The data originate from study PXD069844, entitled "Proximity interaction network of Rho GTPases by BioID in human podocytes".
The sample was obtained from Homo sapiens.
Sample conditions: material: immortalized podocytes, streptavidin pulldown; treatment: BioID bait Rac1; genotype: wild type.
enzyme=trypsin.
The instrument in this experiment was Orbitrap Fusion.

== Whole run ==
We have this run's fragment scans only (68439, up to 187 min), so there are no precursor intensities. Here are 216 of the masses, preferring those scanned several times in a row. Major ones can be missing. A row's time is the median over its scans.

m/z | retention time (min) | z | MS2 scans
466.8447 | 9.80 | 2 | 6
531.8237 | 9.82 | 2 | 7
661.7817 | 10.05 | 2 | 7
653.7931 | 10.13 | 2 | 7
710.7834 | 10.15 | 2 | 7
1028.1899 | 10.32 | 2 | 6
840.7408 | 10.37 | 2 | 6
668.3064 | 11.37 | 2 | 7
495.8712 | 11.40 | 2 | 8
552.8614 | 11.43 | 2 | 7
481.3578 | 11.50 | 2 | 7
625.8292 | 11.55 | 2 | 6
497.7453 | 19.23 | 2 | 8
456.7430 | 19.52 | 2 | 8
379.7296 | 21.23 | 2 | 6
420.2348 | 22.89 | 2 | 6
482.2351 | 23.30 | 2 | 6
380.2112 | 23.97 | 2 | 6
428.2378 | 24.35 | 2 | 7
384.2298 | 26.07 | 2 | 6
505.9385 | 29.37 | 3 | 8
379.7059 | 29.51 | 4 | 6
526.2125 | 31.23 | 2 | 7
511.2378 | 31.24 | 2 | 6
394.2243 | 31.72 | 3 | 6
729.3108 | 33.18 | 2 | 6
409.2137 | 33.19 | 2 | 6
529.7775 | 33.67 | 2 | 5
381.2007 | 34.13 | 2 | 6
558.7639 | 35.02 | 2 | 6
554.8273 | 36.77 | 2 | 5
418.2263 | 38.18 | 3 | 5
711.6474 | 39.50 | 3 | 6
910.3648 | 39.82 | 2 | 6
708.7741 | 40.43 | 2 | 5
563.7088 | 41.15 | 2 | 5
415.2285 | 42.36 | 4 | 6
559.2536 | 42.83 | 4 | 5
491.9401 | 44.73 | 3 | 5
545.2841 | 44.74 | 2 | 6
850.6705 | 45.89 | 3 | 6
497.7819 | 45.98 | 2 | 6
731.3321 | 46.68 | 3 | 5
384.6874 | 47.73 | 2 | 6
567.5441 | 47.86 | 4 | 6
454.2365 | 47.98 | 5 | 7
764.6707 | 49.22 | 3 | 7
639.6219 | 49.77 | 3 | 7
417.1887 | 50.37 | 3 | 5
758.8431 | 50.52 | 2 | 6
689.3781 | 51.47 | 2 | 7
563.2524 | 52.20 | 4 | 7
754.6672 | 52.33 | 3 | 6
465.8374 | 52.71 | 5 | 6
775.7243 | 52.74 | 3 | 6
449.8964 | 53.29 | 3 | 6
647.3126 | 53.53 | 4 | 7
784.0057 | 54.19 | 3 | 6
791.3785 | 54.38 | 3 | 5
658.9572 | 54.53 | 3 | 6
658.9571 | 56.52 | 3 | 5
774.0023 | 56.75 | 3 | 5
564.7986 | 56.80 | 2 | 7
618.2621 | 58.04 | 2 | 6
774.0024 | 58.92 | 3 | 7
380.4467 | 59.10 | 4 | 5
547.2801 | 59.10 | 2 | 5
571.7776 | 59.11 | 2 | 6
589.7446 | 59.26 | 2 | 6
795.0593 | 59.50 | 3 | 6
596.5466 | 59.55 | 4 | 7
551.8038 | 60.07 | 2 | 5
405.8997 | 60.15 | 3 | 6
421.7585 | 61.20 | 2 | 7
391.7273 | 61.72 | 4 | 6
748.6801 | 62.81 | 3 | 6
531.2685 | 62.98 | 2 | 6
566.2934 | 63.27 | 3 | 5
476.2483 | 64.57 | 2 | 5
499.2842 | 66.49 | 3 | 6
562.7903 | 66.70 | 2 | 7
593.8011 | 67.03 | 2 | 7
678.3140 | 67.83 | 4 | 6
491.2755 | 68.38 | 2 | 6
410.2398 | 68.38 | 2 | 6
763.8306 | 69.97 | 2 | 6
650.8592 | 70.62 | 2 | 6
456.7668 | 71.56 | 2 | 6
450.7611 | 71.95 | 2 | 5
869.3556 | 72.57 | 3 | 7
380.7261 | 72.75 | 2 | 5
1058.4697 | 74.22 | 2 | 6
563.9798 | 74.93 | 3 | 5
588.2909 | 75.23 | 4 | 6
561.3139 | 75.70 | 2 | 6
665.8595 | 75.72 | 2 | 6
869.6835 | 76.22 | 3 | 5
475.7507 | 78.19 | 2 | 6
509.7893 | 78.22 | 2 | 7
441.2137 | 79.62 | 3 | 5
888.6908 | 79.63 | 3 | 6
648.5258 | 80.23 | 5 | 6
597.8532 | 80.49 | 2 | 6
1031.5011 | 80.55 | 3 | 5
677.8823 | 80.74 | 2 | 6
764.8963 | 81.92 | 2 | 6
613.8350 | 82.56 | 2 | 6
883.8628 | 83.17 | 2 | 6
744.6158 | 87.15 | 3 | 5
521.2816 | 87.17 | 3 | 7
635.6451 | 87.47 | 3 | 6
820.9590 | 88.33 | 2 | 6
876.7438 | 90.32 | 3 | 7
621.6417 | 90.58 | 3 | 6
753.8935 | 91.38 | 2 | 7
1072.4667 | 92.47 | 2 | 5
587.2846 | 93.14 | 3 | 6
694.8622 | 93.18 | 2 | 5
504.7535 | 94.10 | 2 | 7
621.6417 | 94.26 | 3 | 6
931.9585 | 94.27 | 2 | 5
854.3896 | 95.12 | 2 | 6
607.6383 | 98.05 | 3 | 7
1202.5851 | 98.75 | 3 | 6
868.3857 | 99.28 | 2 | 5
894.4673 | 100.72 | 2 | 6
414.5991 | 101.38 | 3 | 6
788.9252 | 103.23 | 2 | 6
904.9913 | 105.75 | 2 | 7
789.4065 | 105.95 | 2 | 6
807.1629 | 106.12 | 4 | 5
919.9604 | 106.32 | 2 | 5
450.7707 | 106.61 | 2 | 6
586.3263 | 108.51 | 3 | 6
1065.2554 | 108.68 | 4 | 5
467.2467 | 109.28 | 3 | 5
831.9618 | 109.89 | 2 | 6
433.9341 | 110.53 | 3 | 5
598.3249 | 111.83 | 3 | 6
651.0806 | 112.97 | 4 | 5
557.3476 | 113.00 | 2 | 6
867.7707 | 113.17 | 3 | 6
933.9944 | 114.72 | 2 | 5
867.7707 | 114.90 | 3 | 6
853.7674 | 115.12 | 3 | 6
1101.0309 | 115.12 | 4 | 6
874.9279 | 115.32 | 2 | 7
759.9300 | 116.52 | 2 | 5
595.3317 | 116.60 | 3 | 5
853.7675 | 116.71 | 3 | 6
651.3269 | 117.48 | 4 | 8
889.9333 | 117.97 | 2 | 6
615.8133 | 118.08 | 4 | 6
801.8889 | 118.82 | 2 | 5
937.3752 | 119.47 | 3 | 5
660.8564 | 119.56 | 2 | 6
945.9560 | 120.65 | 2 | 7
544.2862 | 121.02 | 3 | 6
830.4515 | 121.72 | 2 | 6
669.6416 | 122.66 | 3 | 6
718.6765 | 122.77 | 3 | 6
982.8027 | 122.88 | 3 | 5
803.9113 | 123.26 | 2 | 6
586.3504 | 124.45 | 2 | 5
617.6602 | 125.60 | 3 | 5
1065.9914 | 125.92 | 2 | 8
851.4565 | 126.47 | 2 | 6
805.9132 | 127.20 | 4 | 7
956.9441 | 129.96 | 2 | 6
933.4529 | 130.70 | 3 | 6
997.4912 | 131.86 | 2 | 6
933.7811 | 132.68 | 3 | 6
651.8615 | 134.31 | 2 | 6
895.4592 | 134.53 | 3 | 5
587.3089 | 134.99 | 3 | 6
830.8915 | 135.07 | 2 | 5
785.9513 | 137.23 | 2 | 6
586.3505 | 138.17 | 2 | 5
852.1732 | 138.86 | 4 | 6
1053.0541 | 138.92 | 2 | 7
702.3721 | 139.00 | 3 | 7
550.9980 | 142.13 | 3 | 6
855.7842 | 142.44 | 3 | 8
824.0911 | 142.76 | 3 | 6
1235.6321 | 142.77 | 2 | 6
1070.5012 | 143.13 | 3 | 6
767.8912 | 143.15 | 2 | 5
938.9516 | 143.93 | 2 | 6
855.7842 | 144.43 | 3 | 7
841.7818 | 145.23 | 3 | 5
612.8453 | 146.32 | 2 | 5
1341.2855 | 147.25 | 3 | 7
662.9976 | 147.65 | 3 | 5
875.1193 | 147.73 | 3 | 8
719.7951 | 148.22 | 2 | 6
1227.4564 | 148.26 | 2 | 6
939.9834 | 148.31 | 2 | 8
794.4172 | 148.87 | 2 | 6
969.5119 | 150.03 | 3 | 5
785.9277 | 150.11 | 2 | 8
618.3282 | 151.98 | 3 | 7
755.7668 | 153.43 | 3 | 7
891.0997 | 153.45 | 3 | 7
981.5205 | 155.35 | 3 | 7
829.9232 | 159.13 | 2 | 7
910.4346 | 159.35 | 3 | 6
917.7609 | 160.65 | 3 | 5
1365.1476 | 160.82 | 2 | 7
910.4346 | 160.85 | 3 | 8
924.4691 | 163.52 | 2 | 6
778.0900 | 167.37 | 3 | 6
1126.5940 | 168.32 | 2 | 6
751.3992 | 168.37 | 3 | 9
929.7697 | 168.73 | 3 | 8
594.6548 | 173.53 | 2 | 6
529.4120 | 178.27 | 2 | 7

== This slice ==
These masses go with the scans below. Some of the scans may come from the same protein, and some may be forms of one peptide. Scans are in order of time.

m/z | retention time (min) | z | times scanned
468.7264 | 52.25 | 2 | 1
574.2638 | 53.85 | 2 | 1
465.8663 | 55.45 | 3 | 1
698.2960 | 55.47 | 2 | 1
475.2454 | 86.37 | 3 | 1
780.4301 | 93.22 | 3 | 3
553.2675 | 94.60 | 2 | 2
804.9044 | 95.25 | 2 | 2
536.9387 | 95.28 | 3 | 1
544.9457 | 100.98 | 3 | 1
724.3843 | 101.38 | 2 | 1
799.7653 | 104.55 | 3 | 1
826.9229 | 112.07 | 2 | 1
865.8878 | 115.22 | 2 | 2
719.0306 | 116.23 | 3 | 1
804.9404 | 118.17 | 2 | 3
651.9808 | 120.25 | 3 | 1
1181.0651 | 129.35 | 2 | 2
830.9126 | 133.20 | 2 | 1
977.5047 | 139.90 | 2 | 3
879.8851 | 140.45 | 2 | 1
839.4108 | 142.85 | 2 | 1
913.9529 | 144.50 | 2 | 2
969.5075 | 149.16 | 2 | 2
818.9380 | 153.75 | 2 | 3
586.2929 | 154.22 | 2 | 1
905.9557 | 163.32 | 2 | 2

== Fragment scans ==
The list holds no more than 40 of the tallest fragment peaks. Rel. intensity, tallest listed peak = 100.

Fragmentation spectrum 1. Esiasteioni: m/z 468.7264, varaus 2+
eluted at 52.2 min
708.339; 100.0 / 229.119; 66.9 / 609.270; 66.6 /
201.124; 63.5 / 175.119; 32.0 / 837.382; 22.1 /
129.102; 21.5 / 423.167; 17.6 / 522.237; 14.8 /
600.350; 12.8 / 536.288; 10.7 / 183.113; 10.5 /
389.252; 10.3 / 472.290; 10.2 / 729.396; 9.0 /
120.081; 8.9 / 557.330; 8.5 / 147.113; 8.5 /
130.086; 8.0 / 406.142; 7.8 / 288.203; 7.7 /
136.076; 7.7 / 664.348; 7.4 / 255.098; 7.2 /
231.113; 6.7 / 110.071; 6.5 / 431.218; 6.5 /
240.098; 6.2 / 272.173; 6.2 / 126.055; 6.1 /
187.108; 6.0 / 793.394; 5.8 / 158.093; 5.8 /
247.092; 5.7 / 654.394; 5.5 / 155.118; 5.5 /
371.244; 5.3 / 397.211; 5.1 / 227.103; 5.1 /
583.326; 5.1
Annotation: 708.34 [y6], 229.12 [b2], 609.27 [y5], 201.12 [a2], 175.12 [y1], 837.38 [y7], 423.17 [y3], 522.24 [y4], 406.14 [y3-NH3], 187.11 [int VS], 158.09 [y1-NH3], 397.21 [b4-H2O]
Possible identities: {"VEVSVSC[Carboxymethyl]R": "near certain"}
Protein: Copine-8 (CPNE8, Q86YQ8)

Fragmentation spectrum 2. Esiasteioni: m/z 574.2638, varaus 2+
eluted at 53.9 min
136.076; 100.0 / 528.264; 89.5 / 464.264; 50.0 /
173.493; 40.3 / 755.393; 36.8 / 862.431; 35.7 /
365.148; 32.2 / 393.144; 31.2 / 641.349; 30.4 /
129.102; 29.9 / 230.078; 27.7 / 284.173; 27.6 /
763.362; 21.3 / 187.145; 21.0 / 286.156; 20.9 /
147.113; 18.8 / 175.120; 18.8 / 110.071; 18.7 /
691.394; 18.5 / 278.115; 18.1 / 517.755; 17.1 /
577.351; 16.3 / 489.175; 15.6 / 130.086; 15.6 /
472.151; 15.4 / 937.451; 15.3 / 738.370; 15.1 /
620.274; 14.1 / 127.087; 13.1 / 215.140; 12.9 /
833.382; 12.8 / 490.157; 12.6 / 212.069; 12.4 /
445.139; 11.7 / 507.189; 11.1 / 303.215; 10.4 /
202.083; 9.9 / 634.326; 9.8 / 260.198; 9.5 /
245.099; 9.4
Annotation: 136.08 [immonium Y], 528.26 [y4], 464.26 [y4-CH4SO], 755.39 [y6], 365.15 [a3], 393.14 [b3], 641.35 [y5], 129.10 [y1-H2O], 230.08 [b2], 284.17 [y2], 147.11 [y1], 110.07 [immonium H], 691.39 [y6-CH4SO], 278.12 [int NY], 577.35 [y5-CH4SO], 489.18 [b4-H2O], 130.09 [y1-NH3], 738.37 [y6-NH3], 620.27 [b5], 490.16 [b4-NH3], 212.07 [b2-H2O], 507.19 [b4], 202.08 [a2], 245.10 [int PM[Oxidation]]
Possible identities: {"[Formyl]-SNYNLPM[Oxidation]HK": "very likely"}
Protein: Large ribosomal subunit protein uL4 (RPL4, P36578)

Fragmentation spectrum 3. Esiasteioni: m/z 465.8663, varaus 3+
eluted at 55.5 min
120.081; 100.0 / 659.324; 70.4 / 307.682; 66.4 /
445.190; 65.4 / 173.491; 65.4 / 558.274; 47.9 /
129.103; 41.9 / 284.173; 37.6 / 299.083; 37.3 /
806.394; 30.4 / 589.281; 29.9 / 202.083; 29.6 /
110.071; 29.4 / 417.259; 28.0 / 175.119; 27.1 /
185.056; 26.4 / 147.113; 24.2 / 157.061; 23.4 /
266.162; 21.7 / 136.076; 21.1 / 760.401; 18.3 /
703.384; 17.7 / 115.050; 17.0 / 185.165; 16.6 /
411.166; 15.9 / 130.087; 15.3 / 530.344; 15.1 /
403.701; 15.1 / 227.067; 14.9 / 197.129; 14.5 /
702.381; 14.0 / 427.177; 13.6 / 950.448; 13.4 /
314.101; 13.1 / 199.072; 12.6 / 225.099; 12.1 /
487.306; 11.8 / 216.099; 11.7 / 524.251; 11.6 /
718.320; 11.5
Annotation: 120.08 [immonium F], 659.32 [y5], 445.19 [y3], 558.27 [y4], 129.10 [y1-H2O], 284.17 [y2], 299.08 [int C[Carboxymethyl]H], 806.39 [y6], 202.08 [b2], 110.07 [immonium H], 185.06 [b2-NH3], 147.11 [y1], 266.16 [y2-H2O], 130.09 [y1-NH3], 403.70 [y6 2+], 427.18 [y3-H2O], 950.45 [y8], 314.10 [b3-NH3]
Possible identities: {"SNEDGSFTIC[Carboxymethyl]HK": "near certain"}
Protein: Copine-8 (CPNE8, Q86YQ8)
Likely co-fragmented peptide: SHDAIIDDLNRK (3+), giving 225.10 [b2], 411.17 [b4], 417.26 [y3], 524.25 [b5], 530.34 [y4], 760.40 [y6]

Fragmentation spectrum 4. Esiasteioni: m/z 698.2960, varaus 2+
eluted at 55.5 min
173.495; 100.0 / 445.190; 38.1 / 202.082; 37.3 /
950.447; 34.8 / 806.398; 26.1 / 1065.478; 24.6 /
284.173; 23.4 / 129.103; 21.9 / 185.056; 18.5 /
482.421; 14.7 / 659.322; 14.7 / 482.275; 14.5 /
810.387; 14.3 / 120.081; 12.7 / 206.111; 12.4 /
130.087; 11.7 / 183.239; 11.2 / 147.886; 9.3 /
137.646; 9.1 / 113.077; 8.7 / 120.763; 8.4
The same neutral mass as scan 3, in a different charge state and at about the same time. Recurring here: that scan's b2, y2, y3, y5, y6 and y8.
Annotation: 445.19 [y3], 202.08 [b2], 950.45 [y8], 806.40 [y6], 1065.48 [y9], 284.17 [y2], 129.10 [y1-H2O], 185.06 [b2-NH3], 659.32 [y5], 120.08 [immonium F], 130.09 [y1-NH3]
Possible identities: {"SNEDGSFTIC[Carboxymethyl]HK": "near certain"}
Protein: Copine-8 (CPNE8, Q86YQ8)

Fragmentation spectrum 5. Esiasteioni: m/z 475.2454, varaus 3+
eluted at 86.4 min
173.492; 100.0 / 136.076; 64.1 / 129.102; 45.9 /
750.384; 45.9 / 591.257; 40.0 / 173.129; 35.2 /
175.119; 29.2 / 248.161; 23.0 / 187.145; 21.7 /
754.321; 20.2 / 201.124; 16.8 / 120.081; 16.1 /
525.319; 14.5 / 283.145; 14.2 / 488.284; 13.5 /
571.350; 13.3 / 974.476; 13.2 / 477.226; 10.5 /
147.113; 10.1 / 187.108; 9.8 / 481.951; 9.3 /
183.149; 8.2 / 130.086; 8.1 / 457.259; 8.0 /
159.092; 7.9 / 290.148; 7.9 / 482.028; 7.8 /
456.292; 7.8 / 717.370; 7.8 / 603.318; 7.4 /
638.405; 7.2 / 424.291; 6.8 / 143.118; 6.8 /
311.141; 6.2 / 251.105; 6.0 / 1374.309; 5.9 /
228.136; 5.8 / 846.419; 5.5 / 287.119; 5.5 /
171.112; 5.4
Annotation: 136.08 [immonium Y], 591.26 [y4], 175.12 [y1], 187.15 [a2], 754.32 [y5], 571.35 [b5], 159.09 [immonium W], 290.15 [y2], 424.29 [b4-H2O]
Possible identities: {"TIKVEVYDWDR": "near certain"}
Protein: Copine-8 (CPNE8, Q86YQ8) (or a close relative)

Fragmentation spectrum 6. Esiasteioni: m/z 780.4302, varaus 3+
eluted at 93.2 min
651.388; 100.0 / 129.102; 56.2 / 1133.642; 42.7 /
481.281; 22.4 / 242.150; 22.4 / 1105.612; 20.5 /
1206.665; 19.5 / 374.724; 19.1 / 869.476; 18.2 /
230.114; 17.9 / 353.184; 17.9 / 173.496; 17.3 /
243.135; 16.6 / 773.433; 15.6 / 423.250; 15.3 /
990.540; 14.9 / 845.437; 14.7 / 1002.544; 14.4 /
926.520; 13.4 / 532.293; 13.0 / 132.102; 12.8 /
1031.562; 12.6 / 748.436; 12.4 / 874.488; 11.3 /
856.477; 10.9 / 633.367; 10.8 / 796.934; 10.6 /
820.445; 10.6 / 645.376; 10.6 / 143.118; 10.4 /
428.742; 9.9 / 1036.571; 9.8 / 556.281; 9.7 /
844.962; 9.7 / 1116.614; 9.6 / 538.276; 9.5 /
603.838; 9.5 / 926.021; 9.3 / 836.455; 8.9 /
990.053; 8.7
Annotation: 651.39 [b7], 1133.64 [y10], 242.15 [b5 2+], 1105.61 [b11], 1206.67 [b12], 374.72 [b8 2+], 869.48 [b17 2+], 230.11 [int QT], 353.18 [int PSPA], 243.14 [y2-NH3], 423.25 [b9 2+], 926.52 [b18 2+ M+1], 532.29 [int PPTHV], 132.10 [y1], 1031.56 [b20-H2O 2+], 748.44 [b8], 633.37 [b7-H2O], 645.38 [int PPTHVL], 143.12 [a2], 1036.57 [y9], 556.28 [int PPPYT], 844.96 [y15 2+], 1116.61 [y10-NH3], 603.84 [b12 2+], 926.02 [b18 2+], 836.46 [y15-NH3 2+], 990.05 [b19 2+]
Possible identities: {"GIKPSPAPPPYTPPTHVLQTQI": "near certain"}
Protein: Copine-8 (CPNE8, Q86YQ8)

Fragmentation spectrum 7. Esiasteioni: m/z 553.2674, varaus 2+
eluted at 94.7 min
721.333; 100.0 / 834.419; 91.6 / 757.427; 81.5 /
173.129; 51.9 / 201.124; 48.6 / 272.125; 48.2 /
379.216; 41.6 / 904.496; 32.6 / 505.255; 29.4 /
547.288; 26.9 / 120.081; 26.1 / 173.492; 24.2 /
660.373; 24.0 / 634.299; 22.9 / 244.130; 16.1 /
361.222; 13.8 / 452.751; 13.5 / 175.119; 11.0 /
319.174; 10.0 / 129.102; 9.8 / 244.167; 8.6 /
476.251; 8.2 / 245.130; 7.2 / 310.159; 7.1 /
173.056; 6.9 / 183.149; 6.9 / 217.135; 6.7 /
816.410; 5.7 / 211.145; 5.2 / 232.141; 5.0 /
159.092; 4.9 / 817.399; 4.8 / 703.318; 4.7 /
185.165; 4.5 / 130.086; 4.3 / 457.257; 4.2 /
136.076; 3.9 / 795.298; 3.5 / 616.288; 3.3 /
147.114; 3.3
Annotation: 721.33 [y6], 834.42 [y7], 272.13 [b3], 505.26 [y4], 634.30 [y5], 244.13 [a3], 175.12 [y1], 319.17 [y3], 173.06 [b2], 816.41 [y7-H2O], 232.14 [y2], 159.09 [immonium W], 817.40 [y7-NH3], 703.32 [y6-H2O], 616.29 [y5-H2O]
Possible identities: {"DGVLSEWSGR": "near certain"}
Protein: Protein FAM91A1 (FAM91A1, Q658Y4)
Likely co-fragmented peptide: TVFPLADVSR (2+), giving 201.12 [b2], 361.22 [y3], 476.25 [y4], 547.29 [y5], 660.37 [y6], 757.43 [y7], 904.50 [y8]

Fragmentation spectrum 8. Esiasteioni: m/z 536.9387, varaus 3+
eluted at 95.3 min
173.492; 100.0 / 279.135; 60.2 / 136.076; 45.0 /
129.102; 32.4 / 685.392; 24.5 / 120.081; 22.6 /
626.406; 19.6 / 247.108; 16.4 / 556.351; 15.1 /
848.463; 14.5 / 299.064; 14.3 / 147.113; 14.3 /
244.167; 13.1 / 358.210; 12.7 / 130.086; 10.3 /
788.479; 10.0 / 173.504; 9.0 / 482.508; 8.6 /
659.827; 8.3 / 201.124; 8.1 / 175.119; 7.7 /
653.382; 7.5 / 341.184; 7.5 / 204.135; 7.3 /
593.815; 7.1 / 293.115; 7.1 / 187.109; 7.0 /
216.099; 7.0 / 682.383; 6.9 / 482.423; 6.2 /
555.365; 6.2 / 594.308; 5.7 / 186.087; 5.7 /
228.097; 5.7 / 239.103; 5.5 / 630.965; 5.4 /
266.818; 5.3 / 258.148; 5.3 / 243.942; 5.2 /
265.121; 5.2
Annotation: 136.08 [immonium Y], 129.10 [y1-H2O], 685.39 [y6], 120.08 [immonium F], 556.35 [y5], 848.46 [y7], 147.11 [y1], 244.17 [y2], 358.21 [y3], 130.09 [y1-NH3], 341.18 [y3-NH3], 186.09 [b2]
Possible identities: {"GQSQFNVYEVVNPK": "near certain"}
Protein: Copine-8 (CPNE8, Q86YQ8)

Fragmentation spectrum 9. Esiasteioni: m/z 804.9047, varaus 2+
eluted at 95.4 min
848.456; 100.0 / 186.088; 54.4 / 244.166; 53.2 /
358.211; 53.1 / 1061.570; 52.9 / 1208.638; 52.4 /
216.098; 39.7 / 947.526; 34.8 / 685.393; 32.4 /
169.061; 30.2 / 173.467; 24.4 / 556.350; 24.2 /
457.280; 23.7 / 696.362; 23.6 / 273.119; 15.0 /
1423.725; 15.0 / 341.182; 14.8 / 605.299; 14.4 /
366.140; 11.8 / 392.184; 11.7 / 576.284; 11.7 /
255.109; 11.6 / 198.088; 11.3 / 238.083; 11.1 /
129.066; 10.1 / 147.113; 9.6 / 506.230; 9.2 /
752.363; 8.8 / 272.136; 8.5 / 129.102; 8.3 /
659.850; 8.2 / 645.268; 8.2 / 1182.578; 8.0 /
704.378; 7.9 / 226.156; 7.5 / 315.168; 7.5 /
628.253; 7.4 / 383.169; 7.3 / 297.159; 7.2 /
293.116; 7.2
The same neutral mass as scan 8, in a different charge state and at about the same time. The peaks in common include scan 8's b2, y1, y2, y3, y5, y6 and y7.
Annotation: 848.46 [y7], 186.09 [b2], 244.17 [y2], 358.21 [y3], 1061.57 [y9], 1208.64 [y10], 216.10 [int QS], 947.53 [y8], 685.39 [y6], 169.06 [b2-NH3], 556.35 [y5], 457.28 [y4], 273.12 [b3], 1423.73 [y12], 341.18 [y3-NH3], 392.18 [int VYE], 255.11 [b3-H2O], 198.09 [int QS-H2O], 147.11 [y1], 506.23 [int NVYE], 129.10 [y1-H2O], 659.85 [y11-H2O 2+], 645.27 [b6-NH3], 226.16 [y2-H2O], 383.17 [b4-H2O], 293.12 [int YE]
Possible identities: {"GQSQFNVYEVVNPK": "near certain"}
Protein: Copine-8 (CPNE8, Q86YQ8)

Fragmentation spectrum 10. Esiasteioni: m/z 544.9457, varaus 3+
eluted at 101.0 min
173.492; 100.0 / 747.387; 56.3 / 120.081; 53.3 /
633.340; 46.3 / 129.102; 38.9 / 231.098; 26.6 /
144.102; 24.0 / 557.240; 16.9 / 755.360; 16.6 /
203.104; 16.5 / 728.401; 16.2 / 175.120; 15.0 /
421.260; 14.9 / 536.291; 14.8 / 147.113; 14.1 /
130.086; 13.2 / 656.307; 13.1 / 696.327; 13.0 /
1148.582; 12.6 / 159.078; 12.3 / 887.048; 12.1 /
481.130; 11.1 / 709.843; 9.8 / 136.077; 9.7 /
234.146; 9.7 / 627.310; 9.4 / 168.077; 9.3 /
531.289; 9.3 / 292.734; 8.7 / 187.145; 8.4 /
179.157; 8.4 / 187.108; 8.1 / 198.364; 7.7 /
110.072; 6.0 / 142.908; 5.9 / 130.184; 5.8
Annotation: 747.39 [y6], 120.08 [immonium F], 633.34 [y5], 231.10 [b2], 755.36 [b7-H2O], 203.10 [a2], 175.12 [y1], 421.26 [y3], 536.29 [y4]
Possible identities: {"TEVIDNTLNPDFVR": "very likely"}
Protein: Copine-8 (CPNE8, Q86YQ8) (or a close relative)

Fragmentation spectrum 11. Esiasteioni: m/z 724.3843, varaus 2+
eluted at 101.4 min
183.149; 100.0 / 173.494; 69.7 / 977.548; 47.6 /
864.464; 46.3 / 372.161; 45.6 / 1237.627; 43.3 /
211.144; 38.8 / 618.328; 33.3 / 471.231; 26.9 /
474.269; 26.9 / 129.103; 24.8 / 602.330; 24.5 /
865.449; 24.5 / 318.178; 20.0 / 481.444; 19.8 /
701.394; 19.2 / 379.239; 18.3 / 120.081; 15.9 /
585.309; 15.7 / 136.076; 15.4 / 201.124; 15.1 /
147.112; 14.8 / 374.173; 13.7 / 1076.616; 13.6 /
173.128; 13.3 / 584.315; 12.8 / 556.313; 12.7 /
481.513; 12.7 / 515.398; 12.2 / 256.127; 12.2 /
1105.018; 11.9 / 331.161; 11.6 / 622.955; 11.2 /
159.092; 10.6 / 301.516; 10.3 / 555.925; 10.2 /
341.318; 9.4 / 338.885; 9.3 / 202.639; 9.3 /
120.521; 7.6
Annotation: 183.15 [a2], 977.55 [y9], 864.46 [y8], 372.16 [b3], 1237.63 [y11], 211.14 [b2], 471.23 [b4], 474.27 [y5], 129.10 [y1-H2O], 602.33 [y6], 318.18 [y3], 701.39 [y7], 585.31 [y6-NH3], 136.08 [immonium Y], 147.11 [y1], 1076.62 [y10], 584.32 [b5]
Possible identities: {"PIC[Carboxymethyl]VLYVQGVGNK": "near certain"}
Protein: Copine-8 (CPNE8, Q86YQ8)

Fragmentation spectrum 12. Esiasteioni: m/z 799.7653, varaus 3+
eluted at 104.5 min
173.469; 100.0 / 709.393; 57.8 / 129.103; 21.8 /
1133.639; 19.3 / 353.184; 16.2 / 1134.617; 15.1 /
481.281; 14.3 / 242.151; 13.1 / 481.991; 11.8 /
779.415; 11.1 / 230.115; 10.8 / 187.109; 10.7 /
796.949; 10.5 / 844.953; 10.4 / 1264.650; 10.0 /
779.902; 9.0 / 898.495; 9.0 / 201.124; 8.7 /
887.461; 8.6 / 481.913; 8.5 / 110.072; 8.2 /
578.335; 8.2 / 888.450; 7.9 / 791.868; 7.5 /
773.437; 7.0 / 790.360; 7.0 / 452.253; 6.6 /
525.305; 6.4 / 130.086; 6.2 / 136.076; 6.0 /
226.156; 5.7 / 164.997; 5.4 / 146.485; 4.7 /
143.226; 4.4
Annotation: 709.39 [b7], 1133.64 [y10], 353.18 [int PSPA], 242.15 [y2-H2O], 844.95 [y15 2+], 1264.65 [b12], 110.07 [immonium H], 452.25 [b9 2+], 136.08 [immonium Y]
Possible identities: {"GIK[Carboxymethyl]PSPAPPPYTPPTHVLQTQI": "long shot"}
Protein: Copine-8 (CPNE8, Q86YQ8), if the peptide is right

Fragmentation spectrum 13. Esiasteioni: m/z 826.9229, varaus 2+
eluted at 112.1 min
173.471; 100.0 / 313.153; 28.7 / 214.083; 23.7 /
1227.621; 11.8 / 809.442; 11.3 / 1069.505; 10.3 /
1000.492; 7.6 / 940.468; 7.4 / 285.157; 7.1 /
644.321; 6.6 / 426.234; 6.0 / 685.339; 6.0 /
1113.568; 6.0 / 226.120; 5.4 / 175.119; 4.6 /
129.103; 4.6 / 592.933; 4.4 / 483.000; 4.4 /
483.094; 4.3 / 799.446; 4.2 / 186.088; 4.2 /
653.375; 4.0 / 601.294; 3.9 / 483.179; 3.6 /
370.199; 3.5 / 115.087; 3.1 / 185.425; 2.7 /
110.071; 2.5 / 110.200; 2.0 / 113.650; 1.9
Annotation: 313.15 [b3], 214.08 [b2], 1227.62 [y10], 1000.49 [y8], 285.16 [a3], 644.32 [y5], 426.23 [b4], 1113.57 [y9], 129.10 [y1-H2O], 186.09 [a2], 653.38 [b6], 110.07 [immonium H]
Possible identities: {"[Formyl]-GQVINLDQLHSSWK": "long shot"}
Protein: Protein FAM91A1 (FAM91A1, Q658Y4), if the peptide is right

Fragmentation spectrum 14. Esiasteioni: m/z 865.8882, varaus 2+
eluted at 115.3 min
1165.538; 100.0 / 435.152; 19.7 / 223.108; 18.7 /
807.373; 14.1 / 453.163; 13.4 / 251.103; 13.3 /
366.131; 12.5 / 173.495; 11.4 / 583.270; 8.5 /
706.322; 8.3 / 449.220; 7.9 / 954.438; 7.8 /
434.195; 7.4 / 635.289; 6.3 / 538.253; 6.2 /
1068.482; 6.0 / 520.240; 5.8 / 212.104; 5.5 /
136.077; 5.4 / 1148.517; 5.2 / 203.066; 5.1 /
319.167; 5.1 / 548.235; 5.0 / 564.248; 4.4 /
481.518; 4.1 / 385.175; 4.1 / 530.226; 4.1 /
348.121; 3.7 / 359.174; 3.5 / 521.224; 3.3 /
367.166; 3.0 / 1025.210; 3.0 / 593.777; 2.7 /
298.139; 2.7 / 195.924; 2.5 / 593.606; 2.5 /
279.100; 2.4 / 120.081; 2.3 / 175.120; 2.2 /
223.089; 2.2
Annotation: 1165.54 [y10], 435.15 [b4-H2O], 223.11 [a2], 807.37 [y7], 453.16 [b4], 251.10 [b2], 366.13 [b3], 583.27 [y10 2+], 706.32 [y6], 449.22 [y3], 954.44 [y8], 635.29 [y5], 1068.48 [y9], 212.10 [int PN], 136.08 [immonium Y], 1148.52 [y10-NH3], 203.07 [int DS], 548.24 [b5-H2O], 564.25 [y4], 348.12 [b3-H2O], 359.17 [int PNF], 279.10 [int YD], 120.08 [immonium F], 175.12 [y1]
Possible identities: {"SYDSLPNFTAADC[Carboxymethyl]LR": "near certain"}
Protein: Protein FAM91A1 (FAM91A1, Q658Y4)

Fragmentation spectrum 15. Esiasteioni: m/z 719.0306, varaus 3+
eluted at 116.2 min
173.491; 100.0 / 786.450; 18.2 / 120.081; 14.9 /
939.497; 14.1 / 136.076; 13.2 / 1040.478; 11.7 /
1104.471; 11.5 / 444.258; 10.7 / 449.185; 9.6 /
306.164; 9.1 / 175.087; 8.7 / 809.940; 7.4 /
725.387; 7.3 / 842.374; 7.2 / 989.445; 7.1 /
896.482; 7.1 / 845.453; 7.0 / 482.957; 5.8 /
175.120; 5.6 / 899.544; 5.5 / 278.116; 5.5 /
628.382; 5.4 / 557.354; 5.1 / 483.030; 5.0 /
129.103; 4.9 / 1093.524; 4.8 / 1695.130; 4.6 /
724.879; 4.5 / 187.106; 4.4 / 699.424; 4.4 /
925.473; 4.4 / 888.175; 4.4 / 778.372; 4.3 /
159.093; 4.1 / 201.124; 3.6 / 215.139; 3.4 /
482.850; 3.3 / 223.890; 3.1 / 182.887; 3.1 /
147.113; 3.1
Annotation: 786.45 [y8], 939.50 [y19 2+], 136.08 [immonium Y], 444.26 [y4], 809.94 [y16 2+], 725.39 [y14 2+ M+1], 845.45 [y17 2+], 175.12 [y1], 899.54 [y9], 278.12 [b2], 628.38 [y6], 557.35 [y5], 724.88 [y14 2+], 699.42 [y7]
Possible identities: {"YNSTAGIGDLNQLSAAIPATR with a sodium ion in place of a proton (+21.982 Da) (unlocalised)": "very likely"}
Protein: Copine-8 (CPNE8, Q86YQ8)

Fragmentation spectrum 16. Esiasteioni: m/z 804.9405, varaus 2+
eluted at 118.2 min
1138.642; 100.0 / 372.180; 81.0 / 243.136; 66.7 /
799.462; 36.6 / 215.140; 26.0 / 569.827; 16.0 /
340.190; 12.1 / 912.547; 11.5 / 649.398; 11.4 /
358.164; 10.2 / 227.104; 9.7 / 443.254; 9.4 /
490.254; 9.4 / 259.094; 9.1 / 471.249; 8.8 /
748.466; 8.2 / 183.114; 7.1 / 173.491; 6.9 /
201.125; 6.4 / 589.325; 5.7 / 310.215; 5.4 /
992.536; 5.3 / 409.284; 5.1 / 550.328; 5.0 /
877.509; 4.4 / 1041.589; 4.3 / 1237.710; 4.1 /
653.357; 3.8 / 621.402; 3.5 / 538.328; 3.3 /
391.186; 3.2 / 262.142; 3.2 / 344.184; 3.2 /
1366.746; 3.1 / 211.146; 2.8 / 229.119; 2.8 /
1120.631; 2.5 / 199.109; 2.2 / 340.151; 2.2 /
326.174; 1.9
Annotation: 1138.64 [y10], 372.18 [b3], 243.14 [b2], 799.46 [y7], 215.14 [a2], 569.83 [y10 2+], 340.19 [int PEL], 912.55 [y8], 649.40 [int PELPLV], 358.16 [int EEV], 227.10 [int PE], 443.25 [a4], 490.25 [y4], 259.09 [int EE], 471.25 [b4], 201.13 [int EV-CO], 589.33 [y5], 310.22 [int PLV], 409.28 [int PLVV], 550.33 [int PELPL], 1041.59 [y9], 1237.71 [y11], 653.36 [int PLVVED], 538.33 [int PLVVE], 391.19 [y3], 262.14 [y2], 344.18 [a3], 1366.75 [y12], 211.15 [int LP], 229.12 [int EV], 1120.63 [y10-H2O], 199.11 [int PE-CO], 340.15 [int EEV-H2O], 326.17 [int EVP]
Possible identities: {"IEEVPELPLVVEDK": "near certain"}
Protein: Large ribosomal subunit protein uL4 (RPL4, P36578)

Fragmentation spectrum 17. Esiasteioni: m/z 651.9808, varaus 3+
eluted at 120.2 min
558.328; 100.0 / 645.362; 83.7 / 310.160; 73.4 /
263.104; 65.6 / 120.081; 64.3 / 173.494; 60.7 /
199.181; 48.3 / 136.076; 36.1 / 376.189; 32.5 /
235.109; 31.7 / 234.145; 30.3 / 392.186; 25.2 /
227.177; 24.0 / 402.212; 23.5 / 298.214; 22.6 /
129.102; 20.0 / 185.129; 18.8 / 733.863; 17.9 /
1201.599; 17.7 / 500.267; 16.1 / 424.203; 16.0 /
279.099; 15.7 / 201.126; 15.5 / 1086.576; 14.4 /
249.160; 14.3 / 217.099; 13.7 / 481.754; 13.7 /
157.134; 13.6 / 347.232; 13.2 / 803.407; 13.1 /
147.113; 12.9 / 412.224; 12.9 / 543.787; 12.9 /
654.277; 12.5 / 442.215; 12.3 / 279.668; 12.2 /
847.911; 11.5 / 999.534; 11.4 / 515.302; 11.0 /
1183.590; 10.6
Annotation: 558.33 [y5], 645.36 [y6], 263.10 [b2], 120.08 [immonium F], 136.08 [immonium Y], 376.19 [b3], 235.11 [a2], 234.15 [y2], 392.19 [int DLY], 129.10 [y1-H2O], 1201.60 [y9], 500.27 [y7 2+], 424.20 [int SK[Biotin]-H2O], 279.10 [int YD], 201.13 [int LS], 1086.58 [y8], 347.23 [y3], 147.11 [y1], 412.22 [int SPNL], 543.79 [y8 2+], 654.28 [b5], 442.22 [int SK[Biotin]], 279.67 [y5 2+], 999.53 [y7], 1183.59 [y9-H2O]
Possible identities: {"FDLYDVDSK[Biotin]SPNLSK": "very likely"}
Protein: Copine-8 (CPNE8, Q86YQ8)

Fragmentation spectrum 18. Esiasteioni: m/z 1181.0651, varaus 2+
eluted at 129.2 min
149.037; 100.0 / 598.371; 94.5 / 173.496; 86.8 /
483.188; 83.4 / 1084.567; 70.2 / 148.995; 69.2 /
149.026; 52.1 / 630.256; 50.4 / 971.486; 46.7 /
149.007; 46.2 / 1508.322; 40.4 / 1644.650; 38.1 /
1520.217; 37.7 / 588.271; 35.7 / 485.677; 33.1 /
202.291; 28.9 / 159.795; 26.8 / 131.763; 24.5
Annotation: 598.37 [y5], 483.19 [b4], 1084.57 [y9], 630.26 [b5], 971.49 [y8]
Possible identities: {"[Gln->pyro-Glu]-QQQDFSASSTTILDEEPIVNR": "very likely"}
Protein: U4/U6.U5 tri-snRNP-associated protein 1 (SART1, O43290)

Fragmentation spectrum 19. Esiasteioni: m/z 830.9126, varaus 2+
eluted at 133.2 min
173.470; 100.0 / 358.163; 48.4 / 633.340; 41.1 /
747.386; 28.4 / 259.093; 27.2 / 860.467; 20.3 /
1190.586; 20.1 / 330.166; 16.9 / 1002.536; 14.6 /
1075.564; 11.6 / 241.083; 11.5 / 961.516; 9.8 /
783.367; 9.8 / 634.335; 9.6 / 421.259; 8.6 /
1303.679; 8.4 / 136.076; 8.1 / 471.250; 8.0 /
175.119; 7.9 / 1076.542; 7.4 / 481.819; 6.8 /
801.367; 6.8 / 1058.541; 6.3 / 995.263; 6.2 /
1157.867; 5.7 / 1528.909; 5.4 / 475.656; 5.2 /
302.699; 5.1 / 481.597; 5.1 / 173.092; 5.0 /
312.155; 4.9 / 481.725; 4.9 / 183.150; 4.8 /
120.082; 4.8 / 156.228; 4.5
Compared with scan 10, the neutral mass is about 28.00 Da heavier. Shared peaks include scan 10's y1, y3, y5 and y6. Moved by the same mass: that scan's b2 to 259.09.
Annotation: 358.16 [b3], 633.34 [y5], 747.39 [y6], 259.09 [b2], 860.47 [y7], 1190.59 [y10], 330.17 [a3], 1075.56 [y9], 241.08 [b2-H2O], 961.52 [y8], 421.26 [y3], 1303.68 [y11], 471.25 [b4], 175.12 [y1], 801.37 [b7], 1058.54 [y9-NH3], 120.08 [immonium F]
Possible identities: {"[Formyl]-TEVIDNTLNPDFVR": "very likely"}
Protein: Copine-8 (CPNE8, Q86YQ8) (or a close relative)

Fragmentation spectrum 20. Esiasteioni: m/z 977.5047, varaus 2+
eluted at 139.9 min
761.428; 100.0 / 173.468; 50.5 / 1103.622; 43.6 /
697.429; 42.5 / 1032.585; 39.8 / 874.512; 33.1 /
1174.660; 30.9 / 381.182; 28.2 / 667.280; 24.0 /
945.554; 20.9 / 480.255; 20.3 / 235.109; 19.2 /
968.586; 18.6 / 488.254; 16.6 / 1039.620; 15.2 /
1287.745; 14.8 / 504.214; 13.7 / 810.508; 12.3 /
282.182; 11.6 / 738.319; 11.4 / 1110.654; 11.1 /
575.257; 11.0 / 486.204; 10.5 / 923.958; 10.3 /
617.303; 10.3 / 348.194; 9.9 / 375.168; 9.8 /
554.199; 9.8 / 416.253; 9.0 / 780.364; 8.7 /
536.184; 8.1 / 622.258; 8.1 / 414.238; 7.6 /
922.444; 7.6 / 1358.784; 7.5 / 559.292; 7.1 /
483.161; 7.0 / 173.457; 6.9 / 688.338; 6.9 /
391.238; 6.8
Annotation: 761.43 [y7], 1103.62 [y11], 697.43 [y7-CH4SO], 1032.59 [y10], 874.51 [y8], 1174.66 [y12], 381.18 [y3], 667.28 [b6], 945.55 [y9], 480.26 [y4], 235.11 [b2], 968.59 [y10-CH4SO], 1039.62 [y11-CH4SO], 1287.75 [y13], 282.18 [int ALP], 1110.65 [y12-CH4SO], 348.19 [b3], 416.25 [y4-CH4SO], 780.36 [b7], 922.44 [b9], 1358.78 [y14]
Possible identities: {"YAIC[Carboxymethyl]SALAASALPALVM[Oxidation]SK": "near certain"}
Protein: Large ribosomal subunit protein uL4 (RPL4, P36578)

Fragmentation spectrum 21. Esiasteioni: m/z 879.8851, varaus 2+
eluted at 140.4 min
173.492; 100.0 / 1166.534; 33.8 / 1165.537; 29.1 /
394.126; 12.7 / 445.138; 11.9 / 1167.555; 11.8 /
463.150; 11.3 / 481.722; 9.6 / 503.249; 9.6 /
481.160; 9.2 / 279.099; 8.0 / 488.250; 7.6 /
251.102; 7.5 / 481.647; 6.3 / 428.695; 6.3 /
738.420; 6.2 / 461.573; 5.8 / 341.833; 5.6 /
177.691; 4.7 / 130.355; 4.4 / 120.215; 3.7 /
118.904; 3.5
Annotation: 1166.53 [y10 M+1], 1165.54 [y10], 394.13 [b3], 463.15 [b4-H2O], 481.16 [b4], 279.10 [b2], 251.10 [a2]
Possible identities: {"[Formyl]-SYDSLPNFTAADC[Carboxymethyl]LR": "long shot"}
Protein: Protein FAM91A1 (FAM91A1, Q658Y4), if the peptide is right

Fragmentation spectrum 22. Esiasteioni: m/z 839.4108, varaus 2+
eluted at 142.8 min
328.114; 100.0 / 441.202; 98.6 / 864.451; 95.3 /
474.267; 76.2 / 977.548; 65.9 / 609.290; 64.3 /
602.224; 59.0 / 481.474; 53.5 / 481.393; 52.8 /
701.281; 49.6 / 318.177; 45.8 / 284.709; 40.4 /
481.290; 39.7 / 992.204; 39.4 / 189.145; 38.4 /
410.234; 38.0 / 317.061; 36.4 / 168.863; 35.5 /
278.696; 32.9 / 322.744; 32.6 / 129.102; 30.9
Against scan 11, the neutral mass is about 230.05 Da heavier. Recurring here: that scan's y3, y5, y8 and y9. Moved by the same mass: that scan's b2 to 441.20 (b4 here), b3 to 602.22 (b5 here), b4 to 701.28 (b6 here).
Annotation: 328.11 [b3], 441.20 [b4], 864.45 [y8], 474.27 [y5], 977.55 [y9], 602.22 [b5], 701.28 [b6], 318.18 [y3], 129.10 [y1-H2O]
Possible identities: {"[Formyl]-SDPIC[Carboxymethyl]VLYVQGVGNK": "very likely"}
Protein: Copine-8 (CPNE8, Q86YQ8)

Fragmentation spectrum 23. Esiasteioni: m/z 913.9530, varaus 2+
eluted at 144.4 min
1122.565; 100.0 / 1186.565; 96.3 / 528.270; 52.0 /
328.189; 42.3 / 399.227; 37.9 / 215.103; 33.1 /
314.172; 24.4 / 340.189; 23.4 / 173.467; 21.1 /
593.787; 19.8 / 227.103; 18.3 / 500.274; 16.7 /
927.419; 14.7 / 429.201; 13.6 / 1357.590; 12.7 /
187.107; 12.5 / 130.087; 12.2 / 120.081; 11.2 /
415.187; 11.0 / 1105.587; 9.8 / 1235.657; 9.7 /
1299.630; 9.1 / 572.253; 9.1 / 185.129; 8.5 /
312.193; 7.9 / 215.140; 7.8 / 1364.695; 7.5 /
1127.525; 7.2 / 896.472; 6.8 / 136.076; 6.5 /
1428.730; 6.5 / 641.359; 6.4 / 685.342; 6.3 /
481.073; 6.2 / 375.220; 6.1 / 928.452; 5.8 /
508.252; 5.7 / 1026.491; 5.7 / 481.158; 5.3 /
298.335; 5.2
Annotation: 1122.57 [y9-CH4SO], 1186.57 [y9], 528.27 [b5], 328.19 [b3], 399.23 [b4], 215.10 [b2], 314.17 [int LAE], 340.19 [int EIP], 593.79 [y9 2+], 227.10 [int PE], 500.27 [a5], 187.11 [a2], 120.08 [immonium F], 1235.66 [y10-CH4SO], 572.25 [y4], 185.13 [int LA], 1364.70 [y11-CH4SO], 896.47 [y7-CH4SO], 136.08 [immonium Y], 641.36 [b6], 685.34 [y5], 508.25 [y4-CH4SO]
Possible identities: {"DVLAEIPEQFLSYM[Oxidation]R": "near certain"}
Protein: Copine-8 (CPNE8, Q86YQ8)

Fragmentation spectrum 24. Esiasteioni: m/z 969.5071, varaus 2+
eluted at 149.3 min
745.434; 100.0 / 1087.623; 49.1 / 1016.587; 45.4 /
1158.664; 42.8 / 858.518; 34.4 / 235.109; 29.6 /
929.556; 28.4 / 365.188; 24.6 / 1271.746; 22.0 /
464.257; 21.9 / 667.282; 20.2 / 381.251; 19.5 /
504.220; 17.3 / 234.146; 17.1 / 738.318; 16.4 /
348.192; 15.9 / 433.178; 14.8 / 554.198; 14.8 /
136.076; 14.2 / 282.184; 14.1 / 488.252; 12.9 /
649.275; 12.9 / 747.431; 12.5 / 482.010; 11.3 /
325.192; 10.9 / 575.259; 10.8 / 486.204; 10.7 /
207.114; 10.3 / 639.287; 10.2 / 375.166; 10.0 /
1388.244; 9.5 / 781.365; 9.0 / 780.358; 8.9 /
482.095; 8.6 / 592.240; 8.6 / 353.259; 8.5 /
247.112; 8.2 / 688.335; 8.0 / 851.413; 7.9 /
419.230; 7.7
Compared with scan 20, this peptide measures about 16.00 Da lighter. Recurring here: that scan's b2, b3, b6 and b7. Shifted by that mass: that scan's y3 to 365.19, y4 to 464.26, y7 to 745.43, y8 to 858.52, y9 to 929.56.
Annotation: 745.43 [y7], 1087.62 [y11], 1016.59 [y10], 1158.66 [y12], 858.52 [y8], 235.11 [b2], 929.56 [y9], 365.19 [y3], 1271.75 [y13], 464.26 [y4], 667.28 [b6], 381.25 [int PALV], 234.15 [y2], 348.19 [b3], 433.18 [int AIC[Carboxymethyl]S], 136.08 [immonium Y], 282.18 [int ALP], 649.28 [b6-H2O], 207.11 [a2], 639.29 [a6], 781.37 [b7 M+1], 780.36 [b7]
Possible identities: {"YAIC[Carboxymethyl]SALAASALPALVMSK": "near certain"}
Protein: Large ribosomal subunit protein uL4 (RPL4, P36578)

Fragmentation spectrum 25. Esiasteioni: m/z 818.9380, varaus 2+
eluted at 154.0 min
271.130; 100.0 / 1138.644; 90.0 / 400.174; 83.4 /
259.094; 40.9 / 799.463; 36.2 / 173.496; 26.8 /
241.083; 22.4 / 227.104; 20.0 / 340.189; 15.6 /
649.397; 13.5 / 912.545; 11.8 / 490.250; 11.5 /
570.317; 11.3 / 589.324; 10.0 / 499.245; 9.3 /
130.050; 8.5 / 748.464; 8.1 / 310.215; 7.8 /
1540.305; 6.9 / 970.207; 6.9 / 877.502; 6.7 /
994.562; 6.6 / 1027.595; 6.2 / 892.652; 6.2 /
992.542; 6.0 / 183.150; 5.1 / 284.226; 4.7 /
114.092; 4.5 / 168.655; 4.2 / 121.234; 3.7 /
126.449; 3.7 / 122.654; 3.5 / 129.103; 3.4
Against scan 16, this peptide measures about 27.99 Da heavier. Shared peaks include scan 16's y4, y5, y7, y8 and y10. Shifted by that mass: that scan's b2 to 271.13, b3 to 400.17, b4 to 499.25.
Annotation: 271.13 [b2], 1138.64 [y10], 400.17 [b3], 259.09 [int EE], 799.46 [y7], 241.08 [int EE-H2O], 227.10 [int PE], 340.19 [int PEL], 649.40 [int PELPLV], 912.55 [y8], 490.25 [y4], 589.32 [y5], 499.25 [b4], 310.22 [int PLV], 114.09 [a1], 129.10 [y1-H2O]
Possible identities: {"[Formyl]-IEEVPELPLVVEDK": "very likely"}
Protein: Large ribosomal subunit protein uL4 (RPL4, P36578)

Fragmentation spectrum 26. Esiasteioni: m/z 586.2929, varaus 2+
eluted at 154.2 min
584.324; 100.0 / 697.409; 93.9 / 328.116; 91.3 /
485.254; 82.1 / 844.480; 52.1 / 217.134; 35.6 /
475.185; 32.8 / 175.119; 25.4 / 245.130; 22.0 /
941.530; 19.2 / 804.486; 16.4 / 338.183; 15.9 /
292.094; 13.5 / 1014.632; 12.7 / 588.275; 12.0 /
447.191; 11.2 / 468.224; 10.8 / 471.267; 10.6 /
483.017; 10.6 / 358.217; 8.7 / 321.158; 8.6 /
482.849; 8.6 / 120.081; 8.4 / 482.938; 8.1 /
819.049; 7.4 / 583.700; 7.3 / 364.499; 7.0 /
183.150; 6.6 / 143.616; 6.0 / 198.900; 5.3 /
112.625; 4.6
Annotation: 584.32 [y4], 697.41 [y5], 328.12 [b3], 485.25 [y3], 844.48 [y6], 217.13 [int PF-CO], 475.19 [b4], 175.12 [y1], 245.13 [int PF], 941.53 [y7], 338.18 [y2], 588.28 [b5], 447.19 [a4], 468.22 [y3-NH3], 471.27 [y7 2+], 358.22 [int PFL], 321.16 [y2-NH3], 120.08 [immonium F]
Possible identities: {"[Formyl]-SDPFLVFYR": "very likely"}
Protein: Copine-8 (CPNE8, Q86YQ8) (or a close relative)

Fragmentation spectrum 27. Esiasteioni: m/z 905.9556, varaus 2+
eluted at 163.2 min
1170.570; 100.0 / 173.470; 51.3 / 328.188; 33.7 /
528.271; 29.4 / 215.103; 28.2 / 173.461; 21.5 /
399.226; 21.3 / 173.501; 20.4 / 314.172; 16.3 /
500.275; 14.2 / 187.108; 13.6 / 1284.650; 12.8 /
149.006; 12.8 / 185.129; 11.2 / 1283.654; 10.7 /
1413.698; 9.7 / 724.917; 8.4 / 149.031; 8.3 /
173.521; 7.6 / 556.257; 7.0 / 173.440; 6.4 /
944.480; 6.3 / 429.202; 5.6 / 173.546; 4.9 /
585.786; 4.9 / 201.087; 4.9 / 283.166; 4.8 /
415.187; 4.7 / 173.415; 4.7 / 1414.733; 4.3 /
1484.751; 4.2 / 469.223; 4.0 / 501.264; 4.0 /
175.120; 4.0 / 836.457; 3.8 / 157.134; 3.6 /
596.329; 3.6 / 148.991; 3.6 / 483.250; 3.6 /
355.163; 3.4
Compared with scan 23, the neutral mass is about 15.99 Da lighter. The peaks in common include scan 23's b2, b3, b4 and b5. Moved by the same mass, divided by the ion's charge: scan 23's y4 to 556.26, y9 to 1170.57, y9 2+ to 585.79.
Annotation: 1170.57 [y9], 328.19 [b3], 528.27 [b5], 215.10 [b2], 399.23 [b4], 314.17 [int LAE], 500.28 [a5], 187.11 [a2], 1284.65 [y10 M+1], 185.13 [int LA], 1283.65 [y10], 556.26 [y4], 944.48 [y7], 585.79 [y9 2+], 201.09 [int AE], 469.22 [y3], 175.12 [y1], 157.13 [int LA-CO], 355.16 [int PEQ]
Possible identities: {"DVLAEIPEQFLSYMR": "near certain"}
Protein: Copine-8 (CPNE8, Q86YQ8)

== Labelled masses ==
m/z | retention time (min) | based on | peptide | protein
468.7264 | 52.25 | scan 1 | VEVSVSC[Carboxymethyl]R | CPNE8
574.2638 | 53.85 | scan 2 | [Formyl]-SNYNLPM[Oxidation]HK | RPL4
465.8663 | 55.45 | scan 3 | SNEDGSFTIC[Carboxymethyl]HK | CPNE8
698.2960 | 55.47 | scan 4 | SNEDGSFTIC[Carboxymethyl]HK | CPNE8
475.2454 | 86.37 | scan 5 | TIKVEVYDWDR | CPNE8 (or a close relative)
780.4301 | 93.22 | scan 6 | GIKPSPAPPPYTPPTHVLQTQI | CPNE8
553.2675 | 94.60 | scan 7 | DGVLSEWSGR | FAM91A1
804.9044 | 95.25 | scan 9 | GQSQFNVYEVVNPK | CPNE8
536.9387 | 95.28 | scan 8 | GQSQFNVYEVVNPK | CPNE8
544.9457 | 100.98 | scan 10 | TEVIDNTLNPDFVR | CPNE8 (or a close relative)
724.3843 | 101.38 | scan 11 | PIC[Carboxymethyl]VLYVQGVGNK | CPNE8
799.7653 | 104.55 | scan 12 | GIK[Carboxymethyl]PSPAPPPYTPPTHVLQTQI (only a guess) | CPNE8, if the peptide is right
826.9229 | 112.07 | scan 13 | [Formyl]-GQVINLDQLHSSWK (only a guess) | FAM91A1, if the peptide is right
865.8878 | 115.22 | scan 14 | SYDSLPNFTAADC[Carboxymethyl]LR | FAM91A1
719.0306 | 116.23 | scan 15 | YNSTAGIGDLNQLSAAIPATR, carrying a sodium ion in place of a proton (+21.982 Da) at an undetermined site | CPNE8
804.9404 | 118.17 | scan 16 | IEEVPELPLVVEDK | RPL4
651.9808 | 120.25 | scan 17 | FDLYDVDSK[Biotin]SPNLSK | CPNE8
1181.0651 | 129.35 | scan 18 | [Gln->pyro-Glu]-QQQDFSASSTTILDEEPIVNR | SART1
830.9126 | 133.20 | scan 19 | [Formyl]-TEVIDNTLNPDFVR | CPNE8 (or a close relative)
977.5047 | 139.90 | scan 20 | YAIC[Carboxymethyl]SALAASALPALVM[Oxidation]SK | RPL4
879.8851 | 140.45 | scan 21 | [Formyl]-SYDSLPNFTAADC[Carboxymethyl]LR (only a guess) | FAM91A1, if the peptide is right
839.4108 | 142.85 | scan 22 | [Formyl]-SDPIC[Carboxymethyl]VLYVQGVGNK | CPNE8
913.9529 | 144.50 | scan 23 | DVLAEIPEQFLSYM[Oxidation]R | CPNE8
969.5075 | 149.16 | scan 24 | YAIC[Carboxymethyl]SALAASALPALVMSK | RPL4
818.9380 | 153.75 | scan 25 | [Formyl]-IEEVPELPLVVEDK | RPL4
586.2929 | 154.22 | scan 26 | [Formyl]-SDPFLVFYR | CPNE8 (or a close relative)
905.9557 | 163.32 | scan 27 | DVLAEIPEQFLSYMR | CPNE8

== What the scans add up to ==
- Scans 1, 3, 4, 5, 6, 8, 9, 10, 11, 15, 17, 19, 22, 23, 26 and 27: 12 peptides of Copine-8 (CPNE8, Q86YQ8). These scans cover residues 5-33, 44-58, 66-79, 95-109, 178-198, 228-238, 258-271, 526-540 and 543-564 of its 564 residues. 3 of the peptides could also come from a close relative. Scan 12 may belong here too.
- Scans 2, 16, 20, 24 and 25: 3 peptides of Large ribosomal subunit protein uL4 (RPL4, P36578). These scans cover residues 122-140, 144-157 and 275-283 of its 427 residues.
- Scans 7 and 14: 2 peptides of Protein FAM91A1 (FAM91A1, Q658Y4). These scans cover residues 111-125 and 816-825 of its 838 residues. Scans 13 and 21 may belong here too.